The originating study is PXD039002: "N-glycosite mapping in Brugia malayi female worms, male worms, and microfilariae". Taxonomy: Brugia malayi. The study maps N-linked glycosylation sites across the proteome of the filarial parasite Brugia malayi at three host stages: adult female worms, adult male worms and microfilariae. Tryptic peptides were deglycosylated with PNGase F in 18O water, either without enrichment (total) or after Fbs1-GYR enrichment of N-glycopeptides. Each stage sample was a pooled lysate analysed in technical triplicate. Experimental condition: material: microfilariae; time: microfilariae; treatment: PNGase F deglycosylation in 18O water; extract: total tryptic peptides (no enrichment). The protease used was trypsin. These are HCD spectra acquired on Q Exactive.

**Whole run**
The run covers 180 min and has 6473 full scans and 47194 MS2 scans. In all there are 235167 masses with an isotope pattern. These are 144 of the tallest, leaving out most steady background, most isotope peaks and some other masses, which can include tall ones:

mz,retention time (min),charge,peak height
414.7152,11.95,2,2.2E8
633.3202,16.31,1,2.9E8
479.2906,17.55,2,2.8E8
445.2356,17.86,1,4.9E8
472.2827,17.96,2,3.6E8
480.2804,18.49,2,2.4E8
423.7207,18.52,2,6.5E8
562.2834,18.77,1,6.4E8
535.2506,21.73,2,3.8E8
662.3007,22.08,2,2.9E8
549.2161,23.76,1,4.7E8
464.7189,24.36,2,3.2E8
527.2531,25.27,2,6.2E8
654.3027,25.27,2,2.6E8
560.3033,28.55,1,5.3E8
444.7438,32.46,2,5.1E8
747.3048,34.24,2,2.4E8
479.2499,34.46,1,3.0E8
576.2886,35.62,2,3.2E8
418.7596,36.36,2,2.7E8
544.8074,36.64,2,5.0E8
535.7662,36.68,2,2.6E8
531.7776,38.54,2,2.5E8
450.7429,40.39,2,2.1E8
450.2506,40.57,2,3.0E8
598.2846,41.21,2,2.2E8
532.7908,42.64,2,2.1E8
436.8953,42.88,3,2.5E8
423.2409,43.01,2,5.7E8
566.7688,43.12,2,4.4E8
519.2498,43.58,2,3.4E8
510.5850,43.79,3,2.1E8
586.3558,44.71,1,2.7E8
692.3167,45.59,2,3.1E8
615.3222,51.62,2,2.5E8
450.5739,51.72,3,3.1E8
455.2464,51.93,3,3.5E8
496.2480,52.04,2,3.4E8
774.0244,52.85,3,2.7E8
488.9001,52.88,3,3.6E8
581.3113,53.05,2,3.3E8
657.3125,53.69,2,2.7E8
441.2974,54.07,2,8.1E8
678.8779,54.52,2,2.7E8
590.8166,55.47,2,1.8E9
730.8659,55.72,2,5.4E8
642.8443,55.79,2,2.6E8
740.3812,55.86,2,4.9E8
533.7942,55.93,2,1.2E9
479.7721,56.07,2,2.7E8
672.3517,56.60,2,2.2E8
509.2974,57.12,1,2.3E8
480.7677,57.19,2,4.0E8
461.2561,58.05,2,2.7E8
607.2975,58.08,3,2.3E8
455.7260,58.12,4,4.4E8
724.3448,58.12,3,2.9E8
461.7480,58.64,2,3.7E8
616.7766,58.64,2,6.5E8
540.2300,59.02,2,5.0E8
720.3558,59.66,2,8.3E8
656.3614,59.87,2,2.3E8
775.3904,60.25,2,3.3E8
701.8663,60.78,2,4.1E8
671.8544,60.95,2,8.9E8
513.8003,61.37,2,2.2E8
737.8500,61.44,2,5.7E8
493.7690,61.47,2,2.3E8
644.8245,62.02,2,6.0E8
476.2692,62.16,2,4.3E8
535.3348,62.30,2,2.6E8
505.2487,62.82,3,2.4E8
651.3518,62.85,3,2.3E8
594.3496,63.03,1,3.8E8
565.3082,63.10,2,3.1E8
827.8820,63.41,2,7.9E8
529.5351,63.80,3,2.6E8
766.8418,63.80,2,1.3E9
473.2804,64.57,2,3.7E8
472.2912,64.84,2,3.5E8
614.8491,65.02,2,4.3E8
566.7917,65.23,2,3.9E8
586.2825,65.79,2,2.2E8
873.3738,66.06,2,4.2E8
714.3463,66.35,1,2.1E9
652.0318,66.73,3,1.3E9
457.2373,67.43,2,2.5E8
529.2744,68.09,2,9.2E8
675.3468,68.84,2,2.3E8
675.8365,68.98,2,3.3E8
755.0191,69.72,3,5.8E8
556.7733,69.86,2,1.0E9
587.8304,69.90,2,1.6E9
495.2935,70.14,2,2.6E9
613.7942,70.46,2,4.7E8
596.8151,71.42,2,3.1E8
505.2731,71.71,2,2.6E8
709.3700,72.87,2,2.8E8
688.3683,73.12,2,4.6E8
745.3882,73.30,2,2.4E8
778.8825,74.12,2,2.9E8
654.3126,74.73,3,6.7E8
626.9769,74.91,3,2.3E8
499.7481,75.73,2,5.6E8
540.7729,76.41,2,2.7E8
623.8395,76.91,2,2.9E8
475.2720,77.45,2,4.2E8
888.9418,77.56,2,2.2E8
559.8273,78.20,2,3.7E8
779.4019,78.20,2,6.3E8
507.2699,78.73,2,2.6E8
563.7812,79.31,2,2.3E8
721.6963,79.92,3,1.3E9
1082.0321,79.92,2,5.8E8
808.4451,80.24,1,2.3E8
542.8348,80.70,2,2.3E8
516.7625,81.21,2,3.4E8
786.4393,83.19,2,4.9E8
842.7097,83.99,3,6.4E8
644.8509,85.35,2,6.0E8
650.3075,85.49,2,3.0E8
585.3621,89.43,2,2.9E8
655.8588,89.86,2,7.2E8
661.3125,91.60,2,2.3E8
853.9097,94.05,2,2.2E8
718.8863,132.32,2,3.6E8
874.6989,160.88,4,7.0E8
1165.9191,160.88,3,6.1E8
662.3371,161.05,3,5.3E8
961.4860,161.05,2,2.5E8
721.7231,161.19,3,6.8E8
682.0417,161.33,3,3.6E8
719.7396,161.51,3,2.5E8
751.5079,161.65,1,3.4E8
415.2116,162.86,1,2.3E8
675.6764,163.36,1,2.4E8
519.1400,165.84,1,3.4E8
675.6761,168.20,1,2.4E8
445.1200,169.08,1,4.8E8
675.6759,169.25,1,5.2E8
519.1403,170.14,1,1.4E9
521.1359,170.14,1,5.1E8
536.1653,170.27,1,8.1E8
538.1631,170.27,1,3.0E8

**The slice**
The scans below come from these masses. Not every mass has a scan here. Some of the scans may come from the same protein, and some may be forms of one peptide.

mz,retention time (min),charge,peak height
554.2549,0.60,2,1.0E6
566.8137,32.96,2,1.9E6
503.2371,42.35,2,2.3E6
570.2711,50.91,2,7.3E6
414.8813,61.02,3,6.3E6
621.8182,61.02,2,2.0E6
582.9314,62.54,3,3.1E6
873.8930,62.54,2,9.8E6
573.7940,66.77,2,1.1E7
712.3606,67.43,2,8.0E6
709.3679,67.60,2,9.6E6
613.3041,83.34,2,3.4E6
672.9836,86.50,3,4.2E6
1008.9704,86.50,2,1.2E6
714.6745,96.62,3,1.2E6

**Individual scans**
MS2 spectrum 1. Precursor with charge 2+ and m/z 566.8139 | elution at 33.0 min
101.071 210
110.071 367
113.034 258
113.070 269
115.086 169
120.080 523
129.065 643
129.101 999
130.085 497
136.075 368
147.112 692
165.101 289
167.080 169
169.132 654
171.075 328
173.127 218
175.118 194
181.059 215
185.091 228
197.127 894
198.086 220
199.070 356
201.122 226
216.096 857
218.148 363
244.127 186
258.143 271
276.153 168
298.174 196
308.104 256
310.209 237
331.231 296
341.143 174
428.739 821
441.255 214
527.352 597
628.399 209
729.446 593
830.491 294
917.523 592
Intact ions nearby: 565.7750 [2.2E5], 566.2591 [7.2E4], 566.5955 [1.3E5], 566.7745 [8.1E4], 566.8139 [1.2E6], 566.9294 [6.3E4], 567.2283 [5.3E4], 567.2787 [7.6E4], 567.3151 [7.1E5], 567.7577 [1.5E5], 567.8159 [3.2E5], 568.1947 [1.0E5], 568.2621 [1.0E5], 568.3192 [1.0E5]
What each peak is:
147.11,y1+ +K
218.15,y2+ +A
331.23,y3+ +I
527.35,y5+ +PV
628.40,y6+ +T
729.45,y7+ +T
830.49,y8+ +T
917.52,y9+ +S
216.10,b2+ +TN
129.10,y1-H2O+
130.09,y1-NH3+
201.12,y2-NH3+
198.09,b2-H2O+
199.07,b2-NH3+
298.17,int. TPV
310.21,int. PVI
Rank 1: TNSTTTPVIAK
Probability: 99%
Protein: Cytochrome b5 (bma-cytb-5.2, A0A0K0JLT9)

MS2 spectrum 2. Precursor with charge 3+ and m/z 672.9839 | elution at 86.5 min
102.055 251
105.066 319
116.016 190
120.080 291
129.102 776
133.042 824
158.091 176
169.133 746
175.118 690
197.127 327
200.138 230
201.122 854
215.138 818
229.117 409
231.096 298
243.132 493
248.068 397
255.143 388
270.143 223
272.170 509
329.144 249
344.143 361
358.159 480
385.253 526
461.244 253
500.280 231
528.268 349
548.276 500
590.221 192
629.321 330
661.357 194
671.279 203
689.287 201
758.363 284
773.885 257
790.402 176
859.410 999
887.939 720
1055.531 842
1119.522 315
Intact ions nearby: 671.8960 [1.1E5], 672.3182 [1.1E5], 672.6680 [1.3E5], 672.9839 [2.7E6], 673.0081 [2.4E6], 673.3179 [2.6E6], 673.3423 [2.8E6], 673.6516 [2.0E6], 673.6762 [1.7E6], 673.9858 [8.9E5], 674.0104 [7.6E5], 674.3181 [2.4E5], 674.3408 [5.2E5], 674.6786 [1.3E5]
What each peak is:
175.12,y1+ +R
272.17,y2+ +P
385.25,y3+ +I
500.28,y4+ +D
629.32,y5+ +E
758.36,y6+ +E
859.41,y7+ +T
1055.53,y9+ +PV
528.27,y9++
248.07,b2+ +SC[Carbamidomethyl]
590.22,b5+ +IND
689.29,b6+ +V
158.09,y1-NH3+
255.14,y2-NH3+
671.28,b6-H2O+
329.14,int. NDV
358.16,int. EDI
102.06,imm(E)
133.04,imm(C(cam))
Rank 1: SC[Carbamidomethyl]INDVLC[Carbamidomethyl]PVTEEDIPR
Probability: 99%
Protein: Ubiquitin carboxyl-terminal hydrolase 7 (Bm4659, A0A1P6C2T1)

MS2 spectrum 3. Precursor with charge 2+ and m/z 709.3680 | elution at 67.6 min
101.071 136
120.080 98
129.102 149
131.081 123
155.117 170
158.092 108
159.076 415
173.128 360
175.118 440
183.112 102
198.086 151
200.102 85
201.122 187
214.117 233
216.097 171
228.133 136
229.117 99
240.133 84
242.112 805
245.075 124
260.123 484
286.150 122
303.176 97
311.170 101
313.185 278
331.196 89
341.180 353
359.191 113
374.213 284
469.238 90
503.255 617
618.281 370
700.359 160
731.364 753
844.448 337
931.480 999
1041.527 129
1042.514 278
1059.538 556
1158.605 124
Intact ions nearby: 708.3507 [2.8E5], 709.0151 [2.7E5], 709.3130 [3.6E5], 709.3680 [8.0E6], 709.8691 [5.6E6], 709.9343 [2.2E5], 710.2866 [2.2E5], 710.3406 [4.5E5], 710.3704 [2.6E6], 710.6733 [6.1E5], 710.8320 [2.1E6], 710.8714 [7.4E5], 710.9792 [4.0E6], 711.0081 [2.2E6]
What each peak is:
175.12,y1+ +R
303.18,y2+ +Q
374.21,y3+ +A
503.26,y4+ +E
618.28,y5+ +D
731.36,y6+ +L
844.45,y7+ +I
931.48,y8+ +S
1059.54,y9+ +Q
1158.61,y10+ +V
159.08,b2+ +TG
260.12,b3+ +T
359.19,b4+ +V
158.09,y1-NH3+
286.15,y2-NH3+
1041.53,y9-H2O+
1042.51,y9-NH3+
242.11,b3-H2O+
341.18,b4-H2O+
469.24,b5-H2O+
131.08,a2+
331.20,a4+
700.36,parent-H2O++
173.13,int. TV-CO
183.11,int. TV-H2O
198.09,int. QS-H2O
200.10,int. AQ
201.12,int. TV
216.10,int. QS
228.13,int. VQ
229.12,int. LD
245.08,int. DE
101.07,imm(Q)
Rank 1: TGTVQSILDEAQR
Probability: 99%
Protein: Ubiquitin carboxyl-terminal hydrolase 7 (Bm4659, A0A1P6C2T1)

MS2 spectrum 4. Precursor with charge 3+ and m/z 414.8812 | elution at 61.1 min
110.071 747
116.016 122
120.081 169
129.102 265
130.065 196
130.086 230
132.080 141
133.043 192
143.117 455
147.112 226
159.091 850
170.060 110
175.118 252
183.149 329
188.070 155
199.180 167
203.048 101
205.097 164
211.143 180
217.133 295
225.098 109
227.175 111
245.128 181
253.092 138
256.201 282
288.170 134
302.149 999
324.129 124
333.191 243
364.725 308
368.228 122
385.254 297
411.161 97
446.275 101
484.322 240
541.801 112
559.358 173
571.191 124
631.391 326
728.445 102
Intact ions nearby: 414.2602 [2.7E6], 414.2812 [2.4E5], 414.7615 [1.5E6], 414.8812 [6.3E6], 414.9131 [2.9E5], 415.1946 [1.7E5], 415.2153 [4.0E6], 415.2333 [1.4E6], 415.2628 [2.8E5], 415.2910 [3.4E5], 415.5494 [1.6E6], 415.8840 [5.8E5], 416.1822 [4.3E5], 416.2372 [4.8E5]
What each peak is:
147.11,y1+ +K
333.19,y2+ +W
446.28,y3+ +L
559.36,y4+ +L
541.80,y9++
571.19,b5+
129.10,y1-H2O+
130.09,y1-NH3+
133.04,a1+
324.13,int. ADH
411.16,int. SADH
110.07,imm(H)
159.09,imm(W)
Rank 1: C[Carbamidomethyl]SADHILLWK
Probability: 99%
Protein: Ubiquitin carboxyl-terminal hydrolase 7 (Bm4659, A0A1P6C2T1)
Probably mixed in: VPFVPIR (2+, m/z 414.26): y1+ 175.12, y3+ 385.25, y4+ 484.32, y5+ 631.39, y6+ 728.45

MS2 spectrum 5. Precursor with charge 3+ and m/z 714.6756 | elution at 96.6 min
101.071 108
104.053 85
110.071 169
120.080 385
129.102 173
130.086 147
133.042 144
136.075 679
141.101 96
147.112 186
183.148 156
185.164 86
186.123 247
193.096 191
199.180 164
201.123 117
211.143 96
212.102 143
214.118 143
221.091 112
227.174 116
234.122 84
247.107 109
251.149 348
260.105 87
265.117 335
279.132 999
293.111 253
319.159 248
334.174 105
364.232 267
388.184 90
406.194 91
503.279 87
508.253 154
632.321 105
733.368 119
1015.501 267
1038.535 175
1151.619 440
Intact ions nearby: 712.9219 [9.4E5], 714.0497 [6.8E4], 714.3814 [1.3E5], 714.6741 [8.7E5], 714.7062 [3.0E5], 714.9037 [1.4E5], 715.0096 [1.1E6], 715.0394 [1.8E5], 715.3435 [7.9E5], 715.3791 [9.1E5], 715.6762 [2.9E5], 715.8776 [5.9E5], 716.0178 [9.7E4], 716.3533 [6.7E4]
What each peak is:
147.11,y1+ +K
319.16,y3+ +GD
503.28,y5+ +AI
632.32,y6+ +E
733.37,y7+ +T
1015.50,y10+ +PNA
508.25,y10++
293.11,b2+ +EY
406.19,b3+ +L
129.10,y1-H2O+
130.09,y1-NH3+
388.18,b3-H2O+
265.12,a2+
334.17,int. IGY
133.04,imm(C(cam))
136.08,imm(Y)
Rank 1: EYLIGYLC[Carbamidomethyl]DPNATEAIGDK
Probability: 90%
Protein: Cytochrome b5 (bma-cytb-5.2, A0A0K0JLT9)

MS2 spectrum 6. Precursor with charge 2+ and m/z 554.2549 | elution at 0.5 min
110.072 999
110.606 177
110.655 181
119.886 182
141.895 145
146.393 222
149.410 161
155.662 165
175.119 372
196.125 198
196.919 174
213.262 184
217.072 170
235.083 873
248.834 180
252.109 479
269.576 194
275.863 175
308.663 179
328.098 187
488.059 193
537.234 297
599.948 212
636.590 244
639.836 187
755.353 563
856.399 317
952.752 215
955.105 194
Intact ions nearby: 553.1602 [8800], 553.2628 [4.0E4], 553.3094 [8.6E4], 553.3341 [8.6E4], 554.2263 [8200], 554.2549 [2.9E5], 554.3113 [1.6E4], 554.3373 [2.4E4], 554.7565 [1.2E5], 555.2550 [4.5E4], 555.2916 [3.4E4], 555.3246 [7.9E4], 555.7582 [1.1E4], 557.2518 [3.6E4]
What each peak is:
175.12,y1+ +R
755.35,y6+
856.40,y7+ +T
252.11,b2+ +NH
235.08,b2-NH3+
110.07,imm(H)
Rank 1: NHTSHNQNR
Probability: 60%
Close rivals: anything else - 40%
Protein: 60S ribosomal protein L29 (bma-rpl-29, A0A0H5S2P4), if the peptide is right

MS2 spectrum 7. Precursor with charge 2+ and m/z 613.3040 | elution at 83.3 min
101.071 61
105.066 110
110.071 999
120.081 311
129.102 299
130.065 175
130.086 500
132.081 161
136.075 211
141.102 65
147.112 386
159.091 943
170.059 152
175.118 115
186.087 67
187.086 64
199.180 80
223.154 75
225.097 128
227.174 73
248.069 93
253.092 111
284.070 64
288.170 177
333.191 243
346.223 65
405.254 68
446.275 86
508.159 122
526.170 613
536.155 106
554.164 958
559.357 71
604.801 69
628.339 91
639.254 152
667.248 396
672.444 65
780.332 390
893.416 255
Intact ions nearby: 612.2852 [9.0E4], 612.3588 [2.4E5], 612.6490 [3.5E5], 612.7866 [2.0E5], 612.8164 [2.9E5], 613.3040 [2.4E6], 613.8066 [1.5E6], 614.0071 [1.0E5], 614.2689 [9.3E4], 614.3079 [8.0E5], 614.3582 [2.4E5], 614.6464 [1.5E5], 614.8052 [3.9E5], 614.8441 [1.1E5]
Compared with scan 4, the neutral mass is about 17.03 Da lighter. Shared peaks include scan 4's y1+, y2+, y3+ and y4+. Moved by the same mass: that scan's b5+ to 554.16.
What each peak is:
147.11,y1+ +K
333.19,y2+ +W
446.28,y3+ +L
559.36,y4+ +L
672.44,y5+ +I
405.25,y6++ +H
554.16,b5+
667.25,b6+ +I
780.33,b7+ +L
893.42,b8+ +L
129.10,y1-H2O+
130.09,y1-NH3+
284.07,b3-H2O+
536.16,b5-H2O+
526.17,a5+
639.25,a6+
199.18,int. IL-CO
225.10,int. DH-CO
227.17,int. IL
253.09,int. DH
110.07,imm(H)
159.09,imm(W)
Rank 1: C[Pyro-carbamidomethyl]SADHILLWK
Probability: 70%
Close rivals: anything else - 30%
Protein: Ubiquitin carboxyl-terminal hydrolase 7 (Bm4659, A0A1P6C2T1), if the peptide is right

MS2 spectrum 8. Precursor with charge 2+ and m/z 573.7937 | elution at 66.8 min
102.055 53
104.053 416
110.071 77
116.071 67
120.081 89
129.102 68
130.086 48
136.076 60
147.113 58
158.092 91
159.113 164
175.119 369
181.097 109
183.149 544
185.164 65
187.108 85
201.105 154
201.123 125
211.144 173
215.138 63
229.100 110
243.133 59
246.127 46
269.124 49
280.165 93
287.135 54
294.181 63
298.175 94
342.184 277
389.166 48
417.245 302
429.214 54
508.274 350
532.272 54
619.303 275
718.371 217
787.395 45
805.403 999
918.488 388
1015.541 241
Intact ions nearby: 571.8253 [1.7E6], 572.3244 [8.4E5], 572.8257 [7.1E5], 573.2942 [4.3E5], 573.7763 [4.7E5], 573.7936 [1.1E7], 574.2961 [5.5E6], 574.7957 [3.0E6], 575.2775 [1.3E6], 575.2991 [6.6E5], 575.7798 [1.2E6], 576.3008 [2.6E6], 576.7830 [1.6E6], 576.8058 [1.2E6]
What each peak is:
175.12,y1+ +R
417.25,y3+ +LE
532.27,y4+ +D
619.30,y5+ +S
718.37,y6+ +V
805.40,y7+ +S
918.49,y8+ +I
1015.54,y9+ +P
508.27,y9++
229.10,b2+ +MP
342.18,b3+ +I
429.21,b4+ +S
158.09,y1-NH3+
287.14,y2-NH3+
787.40,y7-H2O+
201.11,a2+
159.11,int. SV-CO
183.15,int. PI-CO
187.11,int. SV
201.12,int. IS
211.14,int. PI
215.14,int. LE-CO
243.13,int. LE
280.17,int. PIS-H2O
298.18,int. PIS
389.17,int. SVSD
102.06,imm(E)
104.05,imm(M)
Rank 1: MPISVSDLER
Probability: 99%
Protein: Ubiquitin carboxyl-terminal hydrolase 7 (Bm4659, A0A1P6C2T1)

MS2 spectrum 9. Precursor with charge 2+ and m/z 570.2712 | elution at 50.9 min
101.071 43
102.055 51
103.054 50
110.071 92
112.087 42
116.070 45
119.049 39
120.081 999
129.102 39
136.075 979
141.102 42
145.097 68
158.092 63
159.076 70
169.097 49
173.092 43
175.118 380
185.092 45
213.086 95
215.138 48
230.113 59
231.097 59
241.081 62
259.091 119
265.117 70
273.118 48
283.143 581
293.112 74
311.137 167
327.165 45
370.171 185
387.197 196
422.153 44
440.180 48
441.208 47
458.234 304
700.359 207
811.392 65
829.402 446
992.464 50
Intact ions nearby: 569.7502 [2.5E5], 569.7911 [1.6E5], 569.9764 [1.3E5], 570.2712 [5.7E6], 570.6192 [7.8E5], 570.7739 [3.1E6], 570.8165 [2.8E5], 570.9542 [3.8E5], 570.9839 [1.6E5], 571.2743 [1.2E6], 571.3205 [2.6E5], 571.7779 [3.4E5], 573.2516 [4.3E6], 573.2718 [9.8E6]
What each peak is:
175.12,y1+ +R
387.20,y3+ +PD
458.23,y4+ +A
700.36,y6+ +EI
829.40,y7+ +E
992.46,y8+ +Y
311.14,b2+ +FY
440.18,b3+ +E
158.09,y1-NH3+
273.12,y2-NH3+
370.17,y3-NH3+
441.21,y4-NH3+
811.39,y7-H2O+
283.14,a2+
141.10,int. AP-CO
169.10,int. AP
185.09,int. PD-CO
213.09,int. PD
231.10,int. EE-CO
241.08,int. EE-H2O
259.09,int. EE
265.12,int. YE-CO
293.11,int. YE
422.15,int. YEE
102.06,imm(E)
112.09,imm(R-NH3)
120.08,imm(F)
136.08,imm(Y)
Rank 1: FYEEIAPDR
Probability: 99%
Protein: Ubiquitin carboxyl-terminal hydrolase 7 (Bm4659, A0A1P6C2T1)

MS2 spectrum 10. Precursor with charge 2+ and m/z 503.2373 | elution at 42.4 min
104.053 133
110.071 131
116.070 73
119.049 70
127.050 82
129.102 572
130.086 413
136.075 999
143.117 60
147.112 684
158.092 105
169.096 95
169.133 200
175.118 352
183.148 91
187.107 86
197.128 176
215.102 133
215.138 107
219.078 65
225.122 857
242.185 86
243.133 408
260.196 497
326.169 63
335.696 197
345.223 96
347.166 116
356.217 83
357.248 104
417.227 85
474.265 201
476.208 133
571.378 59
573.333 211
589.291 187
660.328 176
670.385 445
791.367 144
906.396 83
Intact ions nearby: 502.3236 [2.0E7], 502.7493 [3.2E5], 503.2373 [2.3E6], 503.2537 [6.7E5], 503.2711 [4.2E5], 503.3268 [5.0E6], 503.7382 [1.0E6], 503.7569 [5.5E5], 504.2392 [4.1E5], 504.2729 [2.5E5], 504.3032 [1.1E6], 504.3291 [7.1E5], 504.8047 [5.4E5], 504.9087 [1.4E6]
What each peak is:
175.12,y1+ +R
347.17,y3+ +GD
476.21,y4+ +E
589.29,y5+ +L
660.33,y6+ +A
791.37,y7+ +M
906.40,y8+ +D
215.10,b2+ +VD
158.09,y1-NH3+
187.11,a2+
104.05,imm(M)
Rank 1: VDMALEGDR
Probability: 99%
Protein: Ubiquitin carboxyl-terminal hydrolase 7 (Bm4659, A0A1P6C2T1)

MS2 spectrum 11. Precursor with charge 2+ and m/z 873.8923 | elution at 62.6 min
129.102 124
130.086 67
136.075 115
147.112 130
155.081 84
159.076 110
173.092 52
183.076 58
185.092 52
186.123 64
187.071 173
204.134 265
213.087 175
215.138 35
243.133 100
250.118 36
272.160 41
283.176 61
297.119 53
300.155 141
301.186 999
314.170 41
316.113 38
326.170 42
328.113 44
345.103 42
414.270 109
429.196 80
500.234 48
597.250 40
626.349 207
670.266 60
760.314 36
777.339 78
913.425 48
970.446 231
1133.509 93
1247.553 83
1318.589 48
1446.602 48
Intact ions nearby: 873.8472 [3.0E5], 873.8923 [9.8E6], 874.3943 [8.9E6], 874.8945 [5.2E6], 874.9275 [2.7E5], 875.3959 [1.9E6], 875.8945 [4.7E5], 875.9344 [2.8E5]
What each peak is:
147.11,y1+ +K
204.13,y2+ +G
301.19,y3+ +P
414.27,y4+ +L
626.35,y6+ +PD
913.43,y9+ +GDD
970.45,y10+ +G
1133.51,y11+ +Y
1247.55,y12+ +N
1318.59,y13+ +A
187.07,b2+ +DA
300.16,b3+ +I
429.20,b4+ +E
500.23,b5+ +A
777.34,b7+ +NY
1446.60,b14+
129.10,y1-H2O+
130.09,y1-NH3+
186.12,y2-H2O+
283.18,y3-H2O+
597.25,b6-NH3+
760.31,b7-NH3+
159.08,a2+
272.16,a3+
155.08,int. PG
185.09,int. DP-CO
213.09,int. DP
215.14,int. IE-CO
243.13,int. IE
314.17,int. AIE
326.17,int. PDL
328.11,int. DDP
345.10,int. GGDD
136.08,imm(Y)
Rank 1: DAIEANYGGDDPDLPGK
Probability: 99%
Protein: Ubiquitin carboxyl-terminal hydrolase 7 (Bm4659, A0A1P6C2T1)

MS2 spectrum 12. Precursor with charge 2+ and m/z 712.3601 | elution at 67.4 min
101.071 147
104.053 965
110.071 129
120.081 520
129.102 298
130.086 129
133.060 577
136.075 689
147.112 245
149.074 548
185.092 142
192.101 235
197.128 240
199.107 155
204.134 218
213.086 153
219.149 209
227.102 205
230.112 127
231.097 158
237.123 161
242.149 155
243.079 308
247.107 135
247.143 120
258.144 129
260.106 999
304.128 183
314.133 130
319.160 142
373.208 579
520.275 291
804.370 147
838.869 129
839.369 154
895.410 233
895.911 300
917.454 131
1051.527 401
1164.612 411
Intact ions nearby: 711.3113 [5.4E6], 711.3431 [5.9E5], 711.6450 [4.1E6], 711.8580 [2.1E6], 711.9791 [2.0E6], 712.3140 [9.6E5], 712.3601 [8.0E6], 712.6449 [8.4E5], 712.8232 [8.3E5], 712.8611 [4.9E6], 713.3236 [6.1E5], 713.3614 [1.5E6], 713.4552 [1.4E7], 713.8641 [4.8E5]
What each peak is:
147.11,y1+ +K
373.21,y3+ +PE
520.28,y4+ +F
1164.61,y10+
260.11,b2+ +MQ
129.10,y1-H2O+
130.09,y1-NH3+
258.14,y2-H2O+
243.08,b2-NH3+
199.11,int. PE-CO
213.09,int. TE-H2O
219.15,int. VF-CO
227.10,int. PE
231.10,int. TE
242.15,int. QI
247.14,int. VF
101.07,imm(Q)
104.05,imm(M)
120.08,imm(F)
Rank 1: MQITETTVFPEK
Probability: 90%
Protein: Ubiquitin carboxyl-terminal hydrolase 7 (Bm4659, A0A1P6C2T1)

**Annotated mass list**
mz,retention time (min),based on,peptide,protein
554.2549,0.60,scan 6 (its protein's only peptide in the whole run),NHTSHNQNR (uncertain),"bma-rpl-29, if the peptide is right (rests on one peptide)"
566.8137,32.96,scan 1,TNSTTTPVIAK,bma-cytb-5.2
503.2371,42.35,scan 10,VDMALEGDR,Ubiquitin carboxyl-terminal hydrolase 7 (A0A1P6C2T1)
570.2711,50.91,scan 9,FYEEIAPDR,Ubiquitin carboxyl-terminal hydrolase 7 (A0A1P6C2T1)
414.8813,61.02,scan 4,C[Carbamidomethyl]SADHILLWK,Ubiquitin carboxyl-terminal hydrolase 7 (A0A1P6C2T1)
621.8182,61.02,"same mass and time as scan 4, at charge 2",C[Carbamidomethyl]SADHILLWK,Ubiquitin carboxyl-terminal hydrolase 7 (A0A1P6C2T1)
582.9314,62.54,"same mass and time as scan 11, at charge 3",DAIEANYGGDDPDLPGK,Ubiquitin carboxyl-terminal hydrolase 7 (A0A1P6C2T1)
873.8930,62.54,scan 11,DAIEANYGGDDPDLPGK,Ubiquitin carboxyl-terminal hydrolase 7 (A0A1P6C2T1)
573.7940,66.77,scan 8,MPISVSDLER,Ubiquitin carboxyl-terminal hydrolase 7 (A0A1P6C2T1)
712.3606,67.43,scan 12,MQITETTVFPEK,Ubiquitin carboxyl-terminal hydrolase 7 (A0A1P6C2T1)
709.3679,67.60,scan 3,TGTVQSILDEAQR,Ubiquitin carboxyl-terminal hydrolase 7 (A0A1P6C2T1)
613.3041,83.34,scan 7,C[Pyro-carbamidomethyl]SADHILLWK (uncertain),"Ubiquitin carboxyl-terminal hydrolase 7 (A0A1P6C2T1), if the peptide is right"
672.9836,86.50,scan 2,SC[Carbamidomethyl]INDVLC[Carbamidomethyl]PVTEEDIPR,Ubiquitin carboxyl-terminal hydrolase 7 (A0A1P6C2T1)
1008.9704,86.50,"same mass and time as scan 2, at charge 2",SC[Carbamidomethyl]INDVLC[Carbamidomethyl]PVTEEDIPR,Ubiquitin carboxyl-terminal hydrolase 7 (A0A1P6C2T1)
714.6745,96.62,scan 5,EYLIGYLC[Carbamidomethyl]DPNATEAIGDK,bma-cytb-5.2

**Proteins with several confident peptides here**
- Scans 1 and 5: 2 peptides of Cytochrome b5 (bma-cytb-5.2, A0A0K0JLT9). These scans cover residues 77-106 of its 144 residues.
- Scans 2, 3, 4, 8, 9, 10, 11 and 12: 8 peptides of Ubiquitin carboxyl-terminal hydrolase 7 (Bm4659, A0A1P6C2T1). These scans cover residues 522-538, 552-568, 692-700, 776-784, 879-888, 938-947 and 960-984 of its 1172 residues. Scan 7 may belong here too.